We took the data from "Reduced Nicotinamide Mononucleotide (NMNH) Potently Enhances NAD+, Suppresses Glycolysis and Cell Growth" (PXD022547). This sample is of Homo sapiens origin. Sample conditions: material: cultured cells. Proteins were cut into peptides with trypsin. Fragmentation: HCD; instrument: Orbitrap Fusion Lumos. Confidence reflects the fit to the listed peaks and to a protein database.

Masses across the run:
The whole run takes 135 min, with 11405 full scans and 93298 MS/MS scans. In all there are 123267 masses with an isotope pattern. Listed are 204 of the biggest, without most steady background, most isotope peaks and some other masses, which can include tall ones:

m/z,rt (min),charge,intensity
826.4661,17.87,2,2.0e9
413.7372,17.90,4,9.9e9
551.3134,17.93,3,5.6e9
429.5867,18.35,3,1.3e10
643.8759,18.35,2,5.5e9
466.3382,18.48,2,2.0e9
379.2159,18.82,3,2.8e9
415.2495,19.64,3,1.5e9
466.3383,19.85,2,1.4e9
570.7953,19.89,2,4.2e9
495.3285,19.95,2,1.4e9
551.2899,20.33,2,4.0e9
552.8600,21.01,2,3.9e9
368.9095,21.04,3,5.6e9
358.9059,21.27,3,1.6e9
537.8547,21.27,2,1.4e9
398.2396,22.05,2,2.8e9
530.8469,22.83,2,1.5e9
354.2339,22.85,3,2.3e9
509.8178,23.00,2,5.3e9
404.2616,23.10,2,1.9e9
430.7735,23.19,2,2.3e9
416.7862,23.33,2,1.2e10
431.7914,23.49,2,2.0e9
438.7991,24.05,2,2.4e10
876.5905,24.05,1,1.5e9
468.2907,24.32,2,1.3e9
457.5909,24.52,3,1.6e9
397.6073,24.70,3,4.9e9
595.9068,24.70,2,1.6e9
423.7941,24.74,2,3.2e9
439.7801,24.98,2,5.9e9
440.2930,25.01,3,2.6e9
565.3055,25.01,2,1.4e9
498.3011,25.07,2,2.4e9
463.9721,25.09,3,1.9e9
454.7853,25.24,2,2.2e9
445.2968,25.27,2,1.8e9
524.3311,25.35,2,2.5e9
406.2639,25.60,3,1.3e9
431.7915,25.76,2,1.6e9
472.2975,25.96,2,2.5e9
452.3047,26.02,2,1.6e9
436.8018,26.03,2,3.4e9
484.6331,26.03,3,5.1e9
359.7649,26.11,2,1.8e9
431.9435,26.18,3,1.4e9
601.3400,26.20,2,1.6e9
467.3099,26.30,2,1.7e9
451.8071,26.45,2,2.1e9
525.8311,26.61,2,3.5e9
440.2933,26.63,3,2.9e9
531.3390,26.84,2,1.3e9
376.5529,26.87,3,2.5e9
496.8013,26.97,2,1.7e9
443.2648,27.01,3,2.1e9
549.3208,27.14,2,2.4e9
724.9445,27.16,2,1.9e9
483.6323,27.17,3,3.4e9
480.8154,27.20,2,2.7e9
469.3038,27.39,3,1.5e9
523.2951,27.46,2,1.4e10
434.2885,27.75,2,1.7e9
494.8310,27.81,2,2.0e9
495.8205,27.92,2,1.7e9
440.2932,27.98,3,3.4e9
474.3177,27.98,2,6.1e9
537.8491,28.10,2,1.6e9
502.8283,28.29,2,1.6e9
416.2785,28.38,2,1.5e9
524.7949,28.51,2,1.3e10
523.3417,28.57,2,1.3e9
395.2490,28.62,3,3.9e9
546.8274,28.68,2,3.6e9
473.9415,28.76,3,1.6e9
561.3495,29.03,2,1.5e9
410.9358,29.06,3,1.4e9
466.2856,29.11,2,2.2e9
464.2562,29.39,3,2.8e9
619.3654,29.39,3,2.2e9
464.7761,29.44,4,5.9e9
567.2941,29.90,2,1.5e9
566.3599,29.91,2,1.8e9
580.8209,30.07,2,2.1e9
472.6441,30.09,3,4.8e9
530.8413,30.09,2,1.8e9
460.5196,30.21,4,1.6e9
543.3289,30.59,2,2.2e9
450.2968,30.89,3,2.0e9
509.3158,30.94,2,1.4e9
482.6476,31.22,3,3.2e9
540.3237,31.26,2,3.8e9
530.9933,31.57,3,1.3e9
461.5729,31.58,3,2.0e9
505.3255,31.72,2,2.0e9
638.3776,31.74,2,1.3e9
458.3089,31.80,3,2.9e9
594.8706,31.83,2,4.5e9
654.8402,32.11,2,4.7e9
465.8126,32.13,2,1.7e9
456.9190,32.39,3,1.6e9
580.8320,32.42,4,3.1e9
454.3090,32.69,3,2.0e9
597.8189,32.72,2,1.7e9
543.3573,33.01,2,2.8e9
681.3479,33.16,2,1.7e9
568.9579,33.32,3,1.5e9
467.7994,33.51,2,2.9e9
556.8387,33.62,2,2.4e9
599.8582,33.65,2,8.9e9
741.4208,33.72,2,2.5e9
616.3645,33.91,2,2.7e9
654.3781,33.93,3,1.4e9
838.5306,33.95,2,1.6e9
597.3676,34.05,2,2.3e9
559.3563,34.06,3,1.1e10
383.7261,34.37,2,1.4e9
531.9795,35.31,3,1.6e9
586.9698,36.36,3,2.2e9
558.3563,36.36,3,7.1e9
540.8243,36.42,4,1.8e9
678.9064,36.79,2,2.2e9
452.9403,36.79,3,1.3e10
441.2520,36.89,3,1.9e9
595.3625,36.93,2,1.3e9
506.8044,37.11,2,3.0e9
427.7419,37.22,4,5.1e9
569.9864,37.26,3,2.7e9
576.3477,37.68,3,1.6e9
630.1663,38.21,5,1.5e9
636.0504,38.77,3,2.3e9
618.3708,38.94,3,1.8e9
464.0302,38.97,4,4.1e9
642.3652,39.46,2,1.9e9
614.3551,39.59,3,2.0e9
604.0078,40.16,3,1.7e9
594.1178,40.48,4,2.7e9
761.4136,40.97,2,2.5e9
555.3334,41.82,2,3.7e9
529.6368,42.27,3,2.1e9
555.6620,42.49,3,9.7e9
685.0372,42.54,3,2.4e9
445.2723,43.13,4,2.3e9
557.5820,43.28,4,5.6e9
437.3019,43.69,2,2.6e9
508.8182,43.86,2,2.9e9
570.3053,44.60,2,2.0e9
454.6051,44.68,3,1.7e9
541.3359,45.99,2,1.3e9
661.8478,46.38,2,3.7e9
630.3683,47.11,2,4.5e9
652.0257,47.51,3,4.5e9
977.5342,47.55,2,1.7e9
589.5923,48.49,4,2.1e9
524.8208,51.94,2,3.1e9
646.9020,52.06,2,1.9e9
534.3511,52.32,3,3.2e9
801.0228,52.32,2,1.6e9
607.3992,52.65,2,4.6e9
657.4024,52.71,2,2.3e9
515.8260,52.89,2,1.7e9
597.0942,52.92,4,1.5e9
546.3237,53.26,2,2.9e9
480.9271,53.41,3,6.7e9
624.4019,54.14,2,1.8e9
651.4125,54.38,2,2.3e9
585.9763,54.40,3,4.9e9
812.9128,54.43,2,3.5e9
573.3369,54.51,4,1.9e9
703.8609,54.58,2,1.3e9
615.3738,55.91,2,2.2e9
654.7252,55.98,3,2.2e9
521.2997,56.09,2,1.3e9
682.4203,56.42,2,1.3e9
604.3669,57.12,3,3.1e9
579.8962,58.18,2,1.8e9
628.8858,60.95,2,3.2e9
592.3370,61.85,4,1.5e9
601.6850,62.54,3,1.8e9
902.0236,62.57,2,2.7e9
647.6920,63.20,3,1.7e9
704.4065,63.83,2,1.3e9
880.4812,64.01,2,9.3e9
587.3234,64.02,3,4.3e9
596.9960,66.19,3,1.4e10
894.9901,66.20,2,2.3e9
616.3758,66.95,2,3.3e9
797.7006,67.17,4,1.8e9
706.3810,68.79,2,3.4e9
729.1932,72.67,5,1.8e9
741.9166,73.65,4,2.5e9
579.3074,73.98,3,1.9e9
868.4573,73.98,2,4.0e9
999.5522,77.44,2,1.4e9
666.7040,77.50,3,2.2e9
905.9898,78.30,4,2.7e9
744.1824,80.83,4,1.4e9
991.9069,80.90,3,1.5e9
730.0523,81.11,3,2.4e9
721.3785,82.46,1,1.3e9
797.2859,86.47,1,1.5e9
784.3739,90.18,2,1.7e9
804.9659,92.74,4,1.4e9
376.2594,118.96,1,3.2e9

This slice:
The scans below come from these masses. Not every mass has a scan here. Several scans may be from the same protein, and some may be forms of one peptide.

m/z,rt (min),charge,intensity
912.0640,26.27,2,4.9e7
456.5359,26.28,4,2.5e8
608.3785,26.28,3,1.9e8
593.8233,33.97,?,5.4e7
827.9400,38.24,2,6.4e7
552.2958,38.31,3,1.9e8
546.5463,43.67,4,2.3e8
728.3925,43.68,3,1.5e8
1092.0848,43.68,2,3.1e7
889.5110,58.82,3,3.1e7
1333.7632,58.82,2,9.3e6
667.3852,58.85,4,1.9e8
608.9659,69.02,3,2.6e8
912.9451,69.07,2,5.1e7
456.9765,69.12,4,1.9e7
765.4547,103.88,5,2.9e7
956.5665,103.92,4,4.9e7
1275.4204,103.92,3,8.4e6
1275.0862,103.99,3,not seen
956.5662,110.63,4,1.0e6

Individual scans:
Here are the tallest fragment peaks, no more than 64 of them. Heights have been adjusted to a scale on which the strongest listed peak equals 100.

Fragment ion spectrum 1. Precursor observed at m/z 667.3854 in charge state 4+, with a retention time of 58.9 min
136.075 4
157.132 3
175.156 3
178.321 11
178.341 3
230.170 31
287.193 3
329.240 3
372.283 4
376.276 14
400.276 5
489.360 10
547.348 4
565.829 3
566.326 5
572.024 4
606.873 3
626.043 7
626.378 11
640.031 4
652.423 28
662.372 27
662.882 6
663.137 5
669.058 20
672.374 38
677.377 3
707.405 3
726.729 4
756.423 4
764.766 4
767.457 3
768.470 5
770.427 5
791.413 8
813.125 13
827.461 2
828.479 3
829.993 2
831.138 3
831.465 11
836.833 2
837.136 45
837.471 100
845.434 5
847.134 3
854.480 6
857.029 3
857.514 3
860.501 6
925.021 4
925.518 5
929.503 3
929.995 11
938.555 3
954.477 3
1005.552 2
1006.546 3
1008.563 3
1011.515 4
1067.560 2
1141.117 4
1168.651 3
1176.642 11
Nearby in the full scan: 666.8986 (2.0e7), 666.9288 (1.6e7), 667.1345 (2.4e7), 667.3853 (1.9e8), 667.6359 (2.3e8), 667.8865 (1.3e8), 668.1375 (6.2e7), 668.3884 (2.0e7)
Peak identities:
* 376.276 = y1
* 489.360 = y2
* 652.423 = y3
* 767.457 = y4
* 854.480 = y5
* 857.029 = y9 2+
* 938.555 = y10 2+
* 626.043 = y10 3+
* 669.058 = y11 3+
* 707.405 = y12 3+
* 756.423 = y13 3+
* 287.193 = b1
* 400.276 = b2
* 547.348 = b3
* 662.372 = b4
* 791.413 = b5
* 954.477 = b6
* 672.374 = b12 3+
* 726.729 = b13 3+
* 372.283 = a2
* 662.882 = prec-H2O 4+
* 136.075 = immonium Y
* 230.170 = tag ion
* 626.378 = y10 3+ M+1
* 663.137 = prec-H2O 4+ M+1
Suggested sequence: [+229.1629]-GLFDEYGSK[+229.1629]K[+229.1629]SDYIK[+229.1629] - 99%
Source protein: Endoplasmin (HSP90B1, P14625) (or a close relative)

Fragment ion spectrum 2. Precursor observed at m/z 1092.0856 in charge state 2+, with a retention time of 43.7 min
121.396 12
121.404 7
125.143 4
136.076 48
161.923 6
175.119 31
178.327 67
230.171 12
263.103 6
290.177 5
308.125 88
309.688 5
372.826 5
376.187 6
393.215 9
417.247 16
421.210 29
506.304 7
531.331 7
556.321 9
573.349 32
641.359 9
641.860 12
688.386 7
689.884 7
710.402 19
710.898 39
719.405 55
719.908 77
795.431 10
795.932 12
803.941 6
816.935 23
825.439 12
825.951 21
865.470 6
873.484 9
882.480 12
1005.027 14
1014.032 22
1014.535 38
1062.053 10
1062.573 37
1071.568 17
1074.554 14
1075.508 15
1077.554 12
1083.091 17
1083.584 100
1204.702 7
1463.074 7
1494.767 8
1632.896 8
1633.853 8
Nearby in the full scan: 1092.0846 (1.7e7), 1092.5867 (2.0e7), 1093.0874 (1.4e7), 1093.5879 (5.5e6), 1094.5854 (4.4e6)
Peak identities:
* 175.119 = y1
* 417.247 = y3
* 573.349 = y4
* 719.405 = y10 2+
* 825.439 = y12 2+
* 308.125 = b3
* 421.210 = b4
* 1005.027 = b16 2+
* 556.321 = y4-NH3
* 710.402 = y10-H2O 2+
* 816.935 = y12-NH3 2+
* 873.484 = y13-NH3 2+
* 393.215 = a4
* 1083.091 = prec-H2O 2+
* 1083.584 = prec-NH3 2+
* 136.076 = immonium Y
* 230.171 = tag ion
* 719.908 = y10 2+ M+1
Suggested sequence: SGYLLPDTK[+229.1629]AYGDRIER - 99%
Source protein: Endoplasmin (HSP90B1, P14625)

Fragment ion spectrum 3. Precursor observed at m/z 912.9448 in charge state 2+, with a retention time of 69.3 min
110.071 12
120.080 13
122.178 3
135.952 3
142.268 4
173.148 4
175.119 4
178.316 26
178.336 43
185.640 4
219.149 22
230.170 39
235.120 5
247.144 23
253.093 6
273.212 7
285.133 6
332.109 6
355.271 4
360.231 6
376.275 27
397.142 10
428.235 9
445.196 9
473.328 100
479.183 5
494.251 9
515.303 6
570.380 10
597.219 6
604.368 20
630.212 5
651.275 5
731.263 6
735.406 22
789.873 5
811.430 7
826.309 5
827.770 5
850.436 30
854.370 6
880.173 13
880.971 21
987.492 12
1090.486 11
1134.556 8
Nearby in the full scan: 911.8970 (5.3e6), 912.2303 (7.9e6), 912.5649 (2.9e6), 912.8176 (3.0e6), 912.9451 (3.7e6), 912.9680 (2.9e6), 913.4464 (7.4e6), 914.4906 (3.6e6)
Peak identities:
* 376.275 = y1
* 473.328 = y2
* 604.368 = y3
* 735.406 = y4
* 850.436 = y5
* 987.492 = y6
* 494.251 = y6 2+
* 1134.556 = y7
* 789.873 = y11 2+
* 247.144 = b2
* 360.231 = b3
* 1090.486 = b9
* 219.149 = a2
* 253.093 = internal-HD
* 285.133 = internal-FH
* 332.109 = internal-TDD
* 445.196 = internal-ITDD
* 110.071 = immonium H
* 120.080 = immonium F
* 230.170 = tag ion
Suggested sequence: VFITDDFHDMMPK[+229.1629] - 99%
Source protein: Endoplasmin (HSP90B1, P14625)

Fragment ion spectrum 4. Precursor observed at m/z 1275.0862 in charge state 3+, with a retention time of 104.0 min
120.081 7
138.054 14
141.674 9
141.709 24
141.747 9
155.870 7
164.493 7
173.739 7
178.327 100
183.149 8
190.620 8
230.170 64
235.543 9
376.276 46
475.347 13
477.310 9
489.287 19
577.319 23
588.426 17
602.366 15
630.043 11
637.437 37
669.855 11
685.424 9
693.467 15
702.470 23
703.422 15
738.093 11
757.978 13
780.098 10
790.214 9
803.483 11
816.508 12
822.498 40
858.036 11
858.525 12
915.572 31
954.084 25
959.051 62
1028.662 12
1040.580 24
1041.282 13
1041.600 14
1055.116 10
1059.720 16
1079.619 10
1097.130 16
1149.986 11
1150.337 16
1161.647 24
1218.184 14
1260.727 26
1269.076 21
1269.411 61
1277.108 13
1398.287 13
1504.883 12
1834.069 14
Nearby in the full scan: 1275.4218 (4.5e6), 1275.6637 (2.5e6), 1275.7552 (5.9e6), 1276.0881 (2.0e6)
Peak identities:
* 376.276 = y1
* 475.347 = y2
* 588.426 = y3
* 702.470 = y4
* 1059.720 = y5
* 637.437 = y7 2+
* 954.084 = y12 2+
* 1055.116 = y14 2+
* 1398.287 = y18 2+
* 489.287 = b3
* 602.366 = b4
* 703.422 = b5
* 816.508 = b6
* 915.572 = b7
* 1028.662 = b8
* 693.467 = b9 2+
* 757.978 = b10 2+
* 822.498 = b11 2+
* 858.036 = b12 2+
* 959.051 = b14 2+
* 1040.580 = b15 2+
* 1097.130 = b16 2+
* 1161.647 = b17 2+
* 1218.184 = b18 2+
* 1269.076 = prec-H2O 3+
* 1269.411 = prec-NH3 3+
* 230.170 = tag ion
Suggested sequence: [+229.1629]-GTTITLVLK[+229.1629]EEASDYLELDTIK[+229.1629]NLVK[+229.1629] - 99%
Source protein: Endoplasmin (HSP90B1, P14625)

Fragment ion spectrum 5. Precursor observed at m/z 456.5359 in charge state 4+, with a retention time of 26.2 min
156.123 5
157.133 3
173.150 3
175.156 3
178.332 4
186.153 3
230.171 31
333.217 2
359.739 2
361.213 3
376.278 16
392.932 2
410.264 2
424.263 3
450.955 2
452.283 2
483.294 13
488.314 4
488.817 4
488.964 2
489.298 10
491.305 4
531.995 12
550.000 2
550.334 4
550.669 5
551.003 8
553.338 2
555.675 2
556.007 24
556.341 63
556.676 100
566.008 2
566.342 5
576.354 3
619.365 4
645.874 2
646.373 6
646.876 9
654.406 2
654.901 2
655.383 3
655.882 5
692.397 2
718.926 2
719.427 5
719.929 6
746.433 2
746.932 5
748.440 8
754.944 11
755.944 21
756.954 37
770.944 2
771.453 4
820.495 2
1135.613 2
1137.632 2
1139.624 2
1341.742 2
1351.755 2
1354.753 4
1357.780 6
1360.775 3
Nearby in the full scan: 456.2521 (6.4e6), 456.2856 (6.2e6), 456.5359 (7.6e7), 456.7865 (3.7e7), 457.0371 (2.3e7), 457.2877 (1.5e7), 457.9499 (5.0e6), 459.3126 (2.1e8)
Peak identities:
* 376.278 = y1
* 491.305 = y2
* 619.365 = y3
* 488.817 = y4 2+
* 553.338 = y5 2+
* 488.314 = y6 3+
* 361.213 = b1
* 359.739 = b2 2+
* 424.263 = b3 2+
* 483.294 = b6 3+
* 333.217 = a1
* 452.283 = prec-NH3 4+
* 230.171 = tag ion
Suggested sequence: [+229.1629]-MK[+229.1629]EK[+229.1629]QDK[+229.1629] - 90%
Source protein: Endoplasmin (HSP90B1, P14625) (or a close relative)

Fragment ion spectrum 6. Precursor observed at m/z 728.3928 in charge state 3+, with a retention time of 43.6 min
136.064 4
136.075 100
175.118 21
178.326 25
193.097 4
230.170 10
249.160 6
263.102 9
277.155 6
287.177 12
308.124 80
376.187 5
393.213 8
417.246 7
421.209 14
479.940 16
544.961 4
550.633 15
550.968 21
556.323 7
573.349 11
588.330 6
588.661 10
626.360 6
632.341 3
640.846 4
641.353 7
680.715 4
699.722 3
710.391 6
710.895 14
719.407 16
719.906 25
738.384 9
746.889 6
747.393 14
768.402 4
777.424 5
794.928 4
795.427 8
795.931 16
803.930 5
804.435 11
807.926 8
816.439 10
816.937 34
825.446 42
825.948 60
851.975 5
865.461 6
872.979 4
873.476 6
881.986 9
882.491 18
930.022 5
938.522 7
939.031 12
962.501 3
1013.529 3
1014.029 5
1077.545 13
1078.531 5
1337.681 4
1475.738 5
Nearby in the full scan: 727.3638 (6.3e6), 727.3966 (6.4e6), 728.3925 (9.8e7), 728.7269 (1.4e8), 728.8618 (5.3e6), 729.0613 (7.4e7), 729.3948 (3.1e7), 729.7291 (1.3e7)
Same neutral mass as scan 2, at another charge and at about the same time. Shared peaks include scan 2's b3, b4, y1, y3, y4, y10 2+ and y12 2+.
Peak identities:
* 175.118 = y1
* 417.246 = y3
* 573.349 = y4
* 287.177 = y4 2+
* 719.407 = y10 2+
* 825.446 = y12 2+
* 881.986 = y13 2+
* 938.522 = y14 2+
* 308.124 = b3
* 421.209 = b4
* 556.323 = y4-NH3
* 710.391 = y10-H2O 2+
* 768.402 = y11-NH3 2+
* 816.439 = y12-H2O 2+
* 816.937 = y12-NH3 2+
* 872.979 = y13-H2O 2+
* 873.476 = y13-NH3 2+
* 930.022 = y14-NH3 2+
* 710.895 = b11-H2O 2+
* 393.213 = a4
* 249.160 = internal-YL-CO
* 277.155 = internal-YL
* 136.075 = immonium Y
* 230.170 = tag ion
* 719.906 = y10 2+ M+1
* 825.948 = y12 2+ M+1
* 882.491 = y13 2+ M+1
* 939.031 = y14 2+ M+1
Suggested sequence: SGYLLPDTK[+229.1629]AYGDRIER - 99%
Source protein: Endoplasmin (HSP90B1, P14625)

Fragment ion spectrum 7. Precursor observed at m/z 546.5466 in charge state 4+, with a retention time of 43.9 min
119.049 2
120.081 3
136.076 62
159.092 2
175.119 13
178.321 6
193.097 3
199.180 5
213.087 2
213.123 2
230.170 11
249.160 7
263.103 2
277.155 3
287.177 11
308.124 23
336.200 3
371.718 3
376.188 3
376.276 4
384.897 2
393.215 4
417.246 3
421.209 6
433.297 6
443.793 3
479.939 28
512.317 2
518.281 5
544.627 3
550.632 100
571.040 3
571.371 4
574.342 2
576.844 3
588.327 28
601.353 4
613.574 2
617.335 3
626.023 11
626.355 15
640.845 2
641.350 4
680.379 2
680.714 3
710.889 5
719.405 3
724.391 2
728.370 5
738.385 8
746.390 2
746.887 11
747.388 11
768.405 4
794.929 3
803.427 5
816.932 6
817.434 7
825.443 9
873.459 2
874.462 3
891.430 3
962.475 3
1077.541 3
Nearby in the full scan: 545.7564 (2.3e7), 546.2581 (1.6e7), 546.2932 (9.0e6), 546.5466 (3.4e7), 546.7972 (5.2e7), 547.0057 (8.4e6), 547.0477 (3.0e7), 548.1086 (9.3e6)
Same neutral mass as scan 2, in a different charge state and at about the same time. The peaks in common include that scan's b3, b4, y1, y3, y10 2+ and y12 2+.
Peak identities:
* 175.119 = y1
* 417.246 = y3
* 287.177 = y4 2+
* 719.405 = y10 2+
* 479.939 = y10 3+
* 518.281 = y11 3+
* 825.443 = y12 2+
* 550.632 = y12 3+
* 588.327 = y13 3+
* 626.023 = y14 3+
* 680.379 = y15 3+
* 308.124 = b3
* 421.209 = b4
* 891.430 = y7-NH3
* 962.475 = y8-NH3
* 768.405 = y11-NH3 2+
* 816.932 = y12-NH3 2+
* 710.889 = b11-H2O 2+
* 393.215 = a4
* 213.087 = internal-PD
* 249.160 = internal-YL-CO
* 277.155 = internal-YL
* 574.342 = internal-DTK[+229.1629]
* 136.076 = immonium Y
* 230.170 = tag ion
* 626.355 = y14 3+ M+1
* 680.714 = y15 3+ M+1
* 817.434 = y12-NH3 2+ M+1
Suggested sequence: SGYLLPDTK[+229.1629]AYGDRIER - 99%
Source protein: Endoplasmin (HSP90B1, P14625)

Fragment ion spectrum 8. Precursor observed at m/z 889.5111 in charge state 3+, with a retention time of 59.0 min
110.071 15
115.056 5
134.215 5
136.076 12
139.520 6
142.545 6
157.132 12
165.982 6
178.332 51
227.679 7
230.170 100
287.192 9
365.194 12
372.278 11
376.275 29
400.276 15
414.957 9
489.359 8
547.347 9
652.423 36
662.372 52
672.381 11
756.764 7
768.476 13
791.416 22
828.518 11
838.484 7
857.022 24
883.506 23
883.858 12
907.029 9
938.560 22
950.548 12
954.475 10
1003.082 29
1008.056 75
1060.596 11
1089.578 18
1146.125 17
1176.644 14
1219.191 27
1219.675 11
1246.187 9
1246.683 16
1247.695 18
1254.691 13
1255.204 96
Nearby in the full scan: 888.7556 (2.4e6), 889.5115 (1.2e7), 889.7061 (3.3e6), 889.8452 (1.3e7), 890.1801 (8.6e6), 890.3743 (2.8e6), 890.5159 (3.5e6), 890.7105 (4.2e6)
The same neutral mass as scan 1, at another charge and at about the same time. Shared peaks include scan 1's b4, b5, b6, y1, y2, y3, y9 2+ and y10 2+.
Peak identities:
* 376.275 = y1
* 489.359 = y2
* 652.423 = y3
* 828.518 = y8 2+
* 857.022 = y9 2+
* 938.560 = y10 2+
* 1003.082 = y11 2+
* 1060.596 = y12 2+
* 287.192 = b1
* 400.276 = b2
* 547.347 = b3
* 662.372 = b4
* 791.416 = b5
* 954.475 = b6
* 907.029 = b10 2+
* 950.548 = b11 2+
* 1008.056 = b12 2+
* 1089.578 = b13 2+
* 1146.125 = b14 2+
* 372.278 = a2
* 883.506 = prec-H2O 3+
* 136.076 = immonium Y
* 230.170 = tag ion
Suggested sequence: [+229.1629]-GLFDEYGSK[+229.1629]K[+229.1629]SDYIK[+229.1629] - 99%
Source protein: Endoplasmin (HSP90B1, P14625) (or a close relative)

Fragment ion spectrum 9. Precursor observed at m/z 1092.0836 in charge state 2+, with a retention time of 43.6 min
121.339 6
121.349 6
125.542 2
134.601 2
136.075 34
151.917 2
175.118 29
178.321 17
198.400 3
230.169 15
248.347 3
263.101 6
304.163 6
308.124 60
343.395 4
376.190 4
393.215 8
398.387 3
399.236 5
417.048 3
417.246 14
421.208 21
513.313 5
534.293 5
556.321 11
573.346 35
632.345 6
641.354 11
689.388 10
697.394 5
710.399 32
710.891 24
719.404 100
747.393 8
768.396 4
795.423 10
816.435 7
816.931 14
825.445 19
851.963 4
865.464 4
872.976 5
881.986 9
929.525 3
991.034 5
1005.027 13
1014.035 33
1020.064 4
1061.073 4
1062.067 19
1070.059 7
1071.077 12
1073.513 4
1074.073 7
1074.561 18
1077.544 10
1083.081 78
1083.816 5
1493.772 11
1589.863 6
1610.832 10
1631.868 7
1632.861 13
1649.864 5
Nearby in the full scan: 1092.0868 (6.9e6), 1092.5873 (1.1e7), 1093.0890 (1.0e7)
The same neutral mass as scan 6, at another charge and at about the same time. The peaks in common include that scan's b3, b4, y1, y3, y4, y10 2+, y12 2+ and y13 2+.
Peak identities:
* 175.118 = y1
* 304.163 = y2
* 417.246 = y3
* 573.346 = y4
* 719.404 = y10 2+
* 1649.864 = y12
* 825.445 = y12 2+
* 881.986 = y13 2+
* 1020.064 = y15 2+
* 308.124 = b3
* 421.208 = b4
* 534.293 = b5
* 1610.832 = b13
* 1005.027 = b16 2+
* 399.236 = y3-H2O
* 556.321 = y4-NH3
* 710.399 = y10-H2O 2+
* 768.396 = y11-NH3 2+
* 1631.868 = y12-H2O
* 1632.861 = y12-NH3
* 816.435 = y12-H2O 2+
* 816.931 = y12-NH3 2+
* 872.976 = y13-H2O 2+
* 929.525 = y14-H2O 2+
* 710.891 = b11-H2O 2+
* 393.215 = a4
* 1083.081 = prec-H2O 2+
* 136.075 = immonium Y
* 230.169 = tag ion
Suggested sequence: SGYLLPDTK[+229.1629]AYGDRIER - 99%
Source protein: Endoplasmin (HSP90B1, P14625)

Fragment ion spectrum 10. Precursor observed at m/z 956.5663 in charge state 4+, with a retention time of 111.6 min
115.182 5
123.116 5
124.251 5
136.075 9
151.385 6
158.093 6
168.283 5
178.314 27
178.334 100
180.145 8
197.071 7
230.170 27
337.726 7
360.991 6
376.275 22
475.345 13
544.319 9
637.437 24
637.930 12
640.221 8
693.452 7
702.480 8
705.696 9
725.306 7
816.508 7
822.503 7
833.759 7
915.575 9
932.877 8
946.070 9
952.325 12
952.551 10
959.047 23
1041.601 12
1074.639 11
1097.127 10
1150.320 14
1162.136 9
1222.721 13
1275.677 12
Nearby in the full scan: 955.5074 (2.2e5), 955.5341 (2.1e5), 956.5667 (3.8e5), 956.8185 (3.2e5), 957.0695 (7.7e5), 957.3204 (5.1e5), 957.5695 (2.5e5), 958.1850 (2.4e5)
Same neutral mass as scan 4, in a different charge state, but 8 min later. The peaks in common include scan 4's b9 2+, b11 2+, b14 2+, b16 2+, y1, y2, y4 and y7 2+.
Peak identities:
* 376.275 = y1
* 475.345 = y2
* 702.480 = y4
* 637.437 = y7 2+
* 1074.639 = y22 3+
* 816.508 = b6
* 915.575 = b7
* 693.452 = b9 2+
* 822.503 = b11 2+
* 959.047 = b14 2+
* 1097.127 = b16 2+
* 952.325 = prec-NH3 4+
* 136.075 = immonium Y
* 230.170 = tag ion
Suggested sequence: [+229.1629]-GTTITLVLK[+229.1629]EEASDYLELDTIK[+229.1629]NLVK[+229.1629] - 90%
Source protein: Endoplasmin (HSP90B1, P14625)

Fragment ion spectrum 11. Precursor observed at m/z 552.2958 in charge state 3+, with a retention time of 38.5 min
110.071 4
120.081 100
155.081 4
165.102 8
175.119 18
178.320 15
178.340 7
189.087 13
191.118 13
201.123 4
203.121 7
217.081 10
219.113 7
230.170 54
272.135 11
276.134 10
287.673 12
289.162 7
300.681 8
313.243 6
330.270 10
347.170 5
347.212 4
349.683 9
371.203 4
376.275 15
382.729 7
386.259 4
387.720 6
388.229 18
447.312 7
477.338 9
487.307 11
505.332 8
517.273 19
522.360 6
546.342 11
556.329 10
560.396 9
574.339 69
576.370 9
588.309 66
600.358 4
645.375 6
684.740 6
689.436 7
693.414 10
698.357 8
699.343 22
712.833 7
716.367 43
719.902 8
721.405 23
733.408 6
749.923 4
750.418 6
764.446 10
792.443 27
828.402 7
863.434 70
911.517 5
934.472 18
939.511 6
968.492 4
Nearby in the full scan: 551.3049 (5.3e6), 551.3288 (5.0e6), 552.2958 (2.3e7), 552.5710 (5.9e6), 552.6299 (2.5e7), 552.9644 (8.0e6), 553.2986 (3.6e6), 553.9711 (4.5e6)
Peak identities:
* 175.119 = y1
* 289.162 = y2
* 388.229 = y3
* 517.273 = y4
* 588.309 = y5
* 716.367 = y6
* 863.434 = y7
* 934.472 = y8
* 719.902 = y10 2+
* 217.081 = b2
* 574.339 = b3
* 287.673 = b3 2+
* 721.405 = b4
* 792.443 = b5
* 939.511 = b6
* 272.135 = y2-NH3
* 371.203 = y3-NH3
* 698.357 = y6-H2O
* 699.343 = y6-NH3
* 349.683 = y6-H2O 2+
* 556.329 = b3-H2O
* 387.720 = b5-H2O 2+
* 189.087 = a2
* 546.342 = a3
* 693.414 = a4
* 764.446 = a5
* 911.517 = a6
* 191.118 = internal-FA-CO
* 219.113 = internal-FA
* 276.134 = internal-FQ
* 347.170 = internal-AFQ
* 477.338 = internal-K[+229.1629]F-CO
* 487.307 = internal-EK[+229.1629]
* 505.332 = internal-K[+229.1629]F
* 576.370 = internal-K[+229.1629]FA
* 120.081 = immonium F
* 230.170 = tag ion
Suggested sequence: SEK[+229.1629]FAFQAEVNR - 99%
Source protein: Endoplasmin (HSP90B1, P14625)

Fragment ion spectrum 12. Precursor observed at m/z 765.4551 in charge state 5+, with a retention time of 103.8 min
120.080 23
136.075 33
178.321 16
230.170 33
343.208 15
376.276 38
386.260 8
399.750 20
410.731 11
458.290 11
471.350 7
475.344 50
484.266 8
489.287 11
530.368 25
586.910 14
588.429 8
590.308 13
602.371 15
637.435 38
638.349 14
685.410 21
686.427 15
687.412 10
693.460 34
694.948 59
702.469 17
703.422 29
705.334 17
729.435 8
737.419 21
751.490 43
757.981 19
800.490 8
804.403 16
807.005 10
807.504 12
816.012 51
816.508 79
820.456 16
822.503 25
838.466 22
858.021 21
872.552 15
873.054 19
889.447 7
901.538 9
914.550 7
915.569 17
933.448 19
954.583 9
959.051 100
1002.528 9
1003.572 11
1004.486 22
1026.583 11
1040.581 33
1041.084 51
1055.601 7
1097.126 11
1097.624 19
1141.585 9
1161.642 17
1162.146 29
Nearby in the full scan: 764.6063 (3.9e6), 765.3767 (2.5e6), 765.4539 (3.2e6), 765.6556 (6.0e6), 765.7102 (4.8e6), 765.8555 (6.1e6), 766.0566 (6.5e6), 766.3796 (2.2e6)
The same neutral mass as scan 4, in a different charge state and at about the same time. Recurring here: scan 4's b15 2+, b16 2+, b17 2+, y1, y2, y3, y4 and y7 2+.
Peak identities:
* 376.276 = y1
* 475.344 = y2
* 588.429 = y3
* 702.469 = y4
* 530.368 = y5 2+
* 586.910 = y6 2+
* 637.435 = y7 2+
* 694.948 = y8 2+
* 751.490 = y9 2+
* 816.012 = y10 2+
* 872.552 = y11 2+
* 489.287 = b3
* 602.371 = b4
* 703.422 = b5
* 816.508 = b6
* 915.569 = b7
* 693.460 = b9 2+
* 757.981 = b10 2+
* 822.503 = b11 2+
* 858.021 = b12 2+
* 901.538 = b13 2+
* 959.051 = b14 2+
* 1040.581 = b15 2+
* 1097.126 = b16 2+
* 1161.642 = b17 2+
* 807.005 = y10-H2O 2+
* 807.504 = y10-NH3 2+
* 685.410 = b5-H2O
* 471.350 = internal-LK[+229.1629]
* 729.435 = internal-LK[+229.1629]EE
* 136.075 = immonium Y
* 230.170 = tag ion
* 873.054 = y11 2+ M+1
* 1041.084 = b15 2+ M+1
* 1097.624 = b16 2+ M+1
* 1162.146 = b17 2+ M+1
Suggested sequence: [+229.1629]-GTTITLVLK[+229.1629]EEASDYLELDTIK[+229.1629]NLVK[+229.1629] - 99%
Source protein: Endoplasmin (HSP90B1, P14625)

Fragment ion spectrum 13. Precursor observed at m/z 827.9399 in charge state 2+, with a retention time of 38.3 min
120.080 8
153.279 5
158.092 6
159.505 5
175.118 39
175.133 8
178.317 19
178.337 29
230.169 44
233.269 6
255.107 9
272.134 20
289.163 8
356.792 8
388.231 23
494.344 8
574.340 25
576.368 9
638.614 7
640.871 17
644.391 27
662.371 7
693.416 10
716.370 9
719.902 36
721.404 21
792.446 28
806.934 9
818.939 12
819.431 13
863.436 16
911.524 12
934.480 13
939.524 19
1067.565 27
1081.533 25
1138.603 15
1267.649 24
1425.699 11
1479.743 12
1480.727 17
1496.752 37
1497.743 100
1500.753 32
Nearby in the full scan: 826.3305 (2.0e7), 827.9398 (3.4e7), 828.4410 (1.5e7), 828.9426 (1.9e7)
The same neutral mass as scan 11, in a different charge state and at about the same time. The peaks in common include that scan's b6, y1, y2, y3, y6, y7, y8 and y10 2+.
Peak identities:
* 175.118 = y1
* 289.163 = y2
* 388.231 = y3
* 716.370 = y6
* 863.436 = y7
* 934.480 = y8
* 1081.533 = y9
* 719.902 = y10 2+
* 574.340 = b3
* 721.404 = b4
* 792.446 = b5
* 939.524 = b6
* 1067.565 = b7
* 1138.603 = b8
* 1267.649 = b9
* 158.092 = y1-NH3
* 272.134 = y2-NH3
* 693.416 = a4
* 911.524 = a6
* 818.939 = prec-H2O 2+
* 819.431 = prec-NH3 2+
* 576.368 = internal-K[+229.1629]FA
* 120.080 = immonium F
* 230.169 = tag ion
Suggested sequence: SEK[+229.1629]FAFQAEVNR - 99%
Source protein: Endoplasmin (HSP90B1, P14625)

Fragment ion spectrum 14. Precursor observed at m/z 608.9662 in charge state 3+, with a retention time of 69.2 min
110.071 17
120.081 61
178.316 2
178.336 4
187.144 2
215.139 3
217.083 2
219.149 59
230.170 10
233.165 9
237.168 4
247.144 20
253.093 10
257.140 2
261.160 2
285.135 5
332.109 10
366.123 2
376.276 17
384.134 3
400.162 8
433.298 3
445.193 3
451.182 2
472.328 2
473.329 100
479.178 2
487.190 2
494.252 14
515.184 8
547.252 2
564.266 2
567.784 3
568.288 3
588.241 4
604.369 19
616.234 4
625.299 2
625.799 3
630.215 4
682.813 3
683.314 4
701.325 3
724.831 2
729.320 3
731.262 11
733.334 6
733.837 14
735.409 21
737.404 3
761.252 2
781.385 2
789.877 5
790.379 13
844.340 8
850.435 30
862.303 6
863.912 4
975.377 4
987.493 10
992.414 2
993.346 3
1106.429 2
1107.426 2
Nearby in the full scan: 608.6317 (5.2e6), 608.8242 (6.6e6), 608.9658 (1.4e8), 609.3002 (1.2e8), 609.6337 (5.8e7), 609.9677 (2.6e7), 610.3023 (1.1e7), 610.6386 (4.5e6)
The same neutral mass as scan 3, at another charge and at about the same time. The peaks in common include scan 3's y1, y2, y3, y4, y5, y6, y6 2+ and y11 2+.
Peak identities:
* 376.276 = y1
* 473.329 = y2
* 237.168 = y2 2+
* 604.369 = y3
* 735.409 = y4
* 850.435 = y5
* 987.493 = y6
* 494.252 = y6 2+
* 567.784 = y7 2+
* 625.299 = y8 2+
* 682.813 = y9 2+
* 733.334 = y10 2+
* 789.877 = y11 2+
* 247.144 = b2
* 219.149 = a2
* 187.144 = internal-IT-CO
* 215.139 = internal-IT
* 217.083 = internal-TD
* 233.165 = internal-FI-CO
* 253.093 = internal-HD
* 257.140 = internal-FH-CO
* 261.160 = internal-FI
* 285.135 = internal-FH
* 332.109 = internal-TDD
* 384.134 = internal-HDM
* 400.162 = internal-DFH
* 445.193 = internal-ITDD
* 479.178 = internal-TDDF
* 110.071 = immonium H
* 120.081 = immonium F
* 230.170 = tag ion
* 568.288 = y7 2+ M+1
* 683.314 = y9 2+ M+1
Suggested sequence: VFITDDFHDMMPK[+229.1629] - 99%
Source protein: Endoplasmin (HSP90B1, P14625)

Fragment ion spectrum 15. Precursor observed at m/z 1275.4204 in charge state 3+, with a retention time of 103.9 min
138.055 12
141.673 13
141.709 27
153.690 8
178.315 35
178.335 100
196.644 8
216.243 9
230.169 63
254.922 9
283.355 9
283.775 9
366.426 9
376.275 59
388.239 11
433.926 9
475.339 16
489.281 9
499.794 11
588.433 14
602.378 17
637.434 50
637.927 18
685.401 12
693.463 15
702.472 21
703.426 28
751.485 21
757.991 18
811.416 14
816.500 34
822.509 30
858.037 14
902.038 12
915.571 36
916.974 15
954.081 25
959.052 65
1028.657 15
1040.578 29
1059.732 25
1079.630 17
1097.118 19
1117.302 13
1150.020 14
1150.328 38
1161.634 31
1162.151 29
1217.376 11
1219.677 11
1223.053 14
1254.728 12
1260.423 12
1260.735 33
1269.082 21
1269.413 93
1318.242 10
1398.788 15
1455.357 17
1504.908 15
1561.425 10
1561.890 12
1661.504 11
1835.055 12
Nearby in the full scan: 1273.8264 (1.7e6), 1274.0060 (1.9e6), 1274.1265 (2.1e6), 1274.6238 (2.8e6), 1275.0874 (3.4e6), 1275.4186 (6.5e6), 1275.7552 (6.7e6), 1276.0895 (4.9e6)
Peak identities:
* 376.275 = y1
* 475.339 = y2
* 588.433 = y3
* 702.472 = y4
* 1059.732 = y5
* 637.434 = y7 2+
* 751.485 = y9 2+
* 954.081 = y12 2+
* 1219.677 = y17 2+
* 388.239 = b2
* 489.281 = b3
* 602.378 = b4
* 703.426 = b5
* 816.500 = b6
* 915.571 = b7
* 1028.657 = b8
* 693.463 = b9 2+
* 757.991 = b10 2+
* 822.509 = b11 2+
* 858.037 = b12 2+
* 959.052 = b14 2+
* 1040.578 = b15 2+
* 1097.118 = b16 2+
* 1161.634 = b17 2+
* 1561.425 = b22 2+
* 685.401 = b5-H2O
* 1269.082 = prec-H2O 3+
* 1269.413 = prec-NH3 3+
* 230.169 = tag ion
Suggested sequence: [+229.1629]-GTTITLVLK[+229.1629]EEASDYLELDTIK[+229.1629]NLVK[+229.1629] with an M+1 precursor - 99%
Source protein: Endoplasmin (HSP90B1, P14625)

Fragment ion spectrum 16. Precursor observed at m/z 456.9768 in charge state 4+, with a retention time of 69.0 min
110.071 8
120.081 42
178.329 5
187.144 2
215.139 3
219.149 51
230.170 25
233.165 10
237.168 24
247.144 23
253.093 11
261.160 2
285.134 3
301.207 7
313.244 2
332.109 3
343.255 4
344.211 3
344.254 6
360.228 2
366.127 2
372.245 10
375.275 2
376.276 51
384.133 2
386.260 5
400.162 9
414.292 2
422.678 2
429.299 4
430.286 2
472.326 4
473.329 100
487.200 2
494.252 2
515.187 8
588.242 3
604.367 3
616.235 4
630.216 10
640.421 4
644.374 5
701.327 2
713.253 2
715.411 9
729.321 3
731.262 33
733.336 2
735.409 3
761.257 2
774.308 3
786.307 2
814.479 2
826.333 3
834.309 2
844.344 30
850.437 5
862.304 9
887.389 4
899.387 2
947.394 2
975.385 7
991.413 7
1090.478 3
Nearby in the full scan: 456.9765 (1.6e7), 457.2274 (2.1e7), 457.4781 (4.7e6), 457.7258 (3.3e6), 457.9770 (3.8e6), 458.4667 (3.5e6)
The same neutral mass as scan 14, in a different charge state and at about the same time. The peaks in common include that scan's y1, y2, y2 2+, y3, y4, y5, y6 2+ and y10 2+.
Peak identities:
* 376.276 = y1
* 473.329 = y2
* 237.168 = y2 2+
* 604.367 = y3
* 735.409 = y4
* 850.437 = y5
* 494.252 = y6 2+
* 733.336 = y10 2+
* 247.144 = b2
* 360.228 = b3
* 1090.478 = b9
* 219.149 = a2
* 187.144 = internal-IT-CO
* 215.139 = internal-IT
* 233.165 = internal-FI-CO
* 253.093 = internal-HD
* 261.160 = internal-FI
* 285.134 = internal-FH
* 332.109 = internal-TDD
* 384.133 = internal-HDM
* 400.162 = internal-DFH
* 515.187 = internal-DDFH
* 110.071 = immonium H
* 120.081 = immonium F
* 230.170 = tag ion
Suggested sequence: VFITDDFHDMMPK[+229.1629] - 99%
Source protein: Endoplasmin (HSP90B1, P14625)

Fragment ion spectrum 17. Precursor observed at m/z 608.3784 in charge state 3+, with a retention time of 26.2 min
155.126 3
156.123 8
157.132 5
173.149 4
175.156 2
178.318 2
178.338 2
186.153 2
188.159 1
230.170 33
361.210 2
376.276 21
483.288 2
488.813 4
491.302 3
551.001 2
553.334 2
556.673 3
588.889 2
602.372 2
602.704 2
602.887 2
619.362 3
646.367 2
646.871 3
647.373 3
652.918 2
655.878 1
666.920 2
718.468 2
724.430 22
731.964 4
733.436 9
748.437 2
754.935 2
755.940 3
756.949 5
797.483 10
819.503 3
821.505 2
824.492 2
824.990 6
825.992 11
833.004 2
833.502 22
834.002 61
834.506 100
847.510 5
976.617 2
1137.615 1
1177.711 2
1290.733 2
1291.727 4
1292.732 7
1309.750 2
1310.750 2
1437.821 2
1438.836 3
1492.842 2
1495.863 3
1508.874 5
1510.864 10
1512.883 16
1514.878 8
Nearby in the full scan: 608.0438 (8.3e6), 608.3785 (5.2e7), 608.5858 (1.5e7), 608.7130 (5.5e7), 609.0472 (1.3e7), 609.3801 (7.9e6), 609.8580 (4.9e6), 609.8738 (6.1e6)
Same neutral mass as scan 5, in a different charge state and at about the same time. Shared peaks include scan 5's b1, y1, y2, y3, y4 2+ and y5 2+.
Peak identities:
* 376.276 = y1
* 491.302 = y2
* 619.362 = y3
* 976.617 = y4
* 488.813 = y4 2+
* 553.334 = y5 2+
* 731.964 = y6 2+
* 361.210 = b1
* 718.468 = b2
* 847.510 = b3
* 602.887 = b4 2+
* 666.920 = b5 2+
* 724.430 = b6 2+
* 602.372 = prec-H2O 3+
* 602.704 = prec-NH3 3+
* 230.170 = tag ion
Suggested sequence: [+229.1629]-MK[+229.1629]EK[+229.1629]QDK[+229.1629] - 99%
Source protein: Endoplasmin (HSP90B1, P14625) (or a close relative)

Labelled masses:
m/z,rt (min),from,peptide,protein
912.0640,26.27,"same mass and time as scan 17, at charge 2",[+229.1629]-MK[+229.1629]EK[+229.1629]QDK[+229.1629],HSP90B1 (or a close relative)
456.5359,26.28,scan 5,[+229.1629]-MK[+229.1629]EK[+229.1629]QDK[+229.1629],HSP90B1 (or a close relative)
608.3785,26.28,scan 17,[+229.1629]-MK[+229.1629]EK[+229.1629]QDK[+229.1629],HSP90B1 (or a close relative)
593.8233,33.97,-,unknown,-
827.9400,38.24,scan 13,SEK[+229.1629]FAFQAEVNR,HSP90B1
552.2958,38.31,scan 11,SEK[+229.1629]FAFQAEVNR,HSP90B1
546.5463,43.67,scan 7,SGYLLPDTK[+229.1629]AYGDRIER,HSP90B1
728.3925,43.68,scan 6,SGYLLPDTK[+229.1629]AYGDRIER,HSP90B1
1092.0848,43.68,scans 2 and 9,SGYLLPDTK[+229.1629]AYGDRIER,HSP90B1
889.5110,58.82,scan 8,[+229.1629]-GLFDEYGSK[+229.1629]K[+229.1629]SDYIK[+229.1629],HSP90B1 (or a close relative)
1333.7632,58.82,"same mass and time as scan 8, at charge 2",[+229.1629]-GLFDEYGSK[+229.1629]K[+229.1629]SDYIK[+229.1629],HSP90B1 (or a close relative)
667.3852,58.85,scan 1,[+229.1629]-GLFDEYGSK[+229.1629]K[+229.1629]SDYIK[+229.1629],HSP90B1 (or a close relative)
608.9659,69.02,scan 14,VFITDDFHDMMPK[+229.1629],HSP90B1
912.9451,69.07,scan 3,VFITDDFHDMMPK[+229.1629],HSP90B1
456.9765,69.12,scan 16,VFITDDFHDMMPK[+229.1629],HSP90B1
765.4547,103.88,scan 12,[+229.1629]-GTTITLVLK[+229.1629]EEASDYLELDTIK[+229.1629]NLVK[+229.1629],HSP90B1
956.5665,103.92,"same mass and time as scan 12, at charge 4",[+229.1629]-GTTITLVLK[+229.1629]EEASDYLELDTIK[+229.1629]NLVK[+229.1629],HSP90B1
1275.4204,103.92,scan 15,[+229.1629]-GTTITLVLK[+229.1629]EEASDYLELDTIK[+229.1629]NLVK[+229.1629] with an M+1 precursor,HSP90B1
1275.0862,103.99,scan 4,[+229.1629]-GTTITLVLK[+229.1629]EEASDYLELDTIK[+229.1629]NLVK[+229.1629],HSP90B1
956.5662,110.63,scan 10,[+229.1629]-GTTITLVLK[+229.1629]EEASDYLELDTIK[+229.1629]NLVK[+229.1629],HSP90B1

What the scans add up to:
- Scans 1, 2, 3, 4, 5, 6, 7, 8, 9, 10, 11, 12, 13, 14, 15, 16 and 17: 6 peptides of Endoplasmin (HSP90B1, P14625). These scans cover residues 73-84, 244-269, 396-410, 416-428, 531-537 and 725-741 of its 803 residues. 2 of the peptides could also come from a close relative.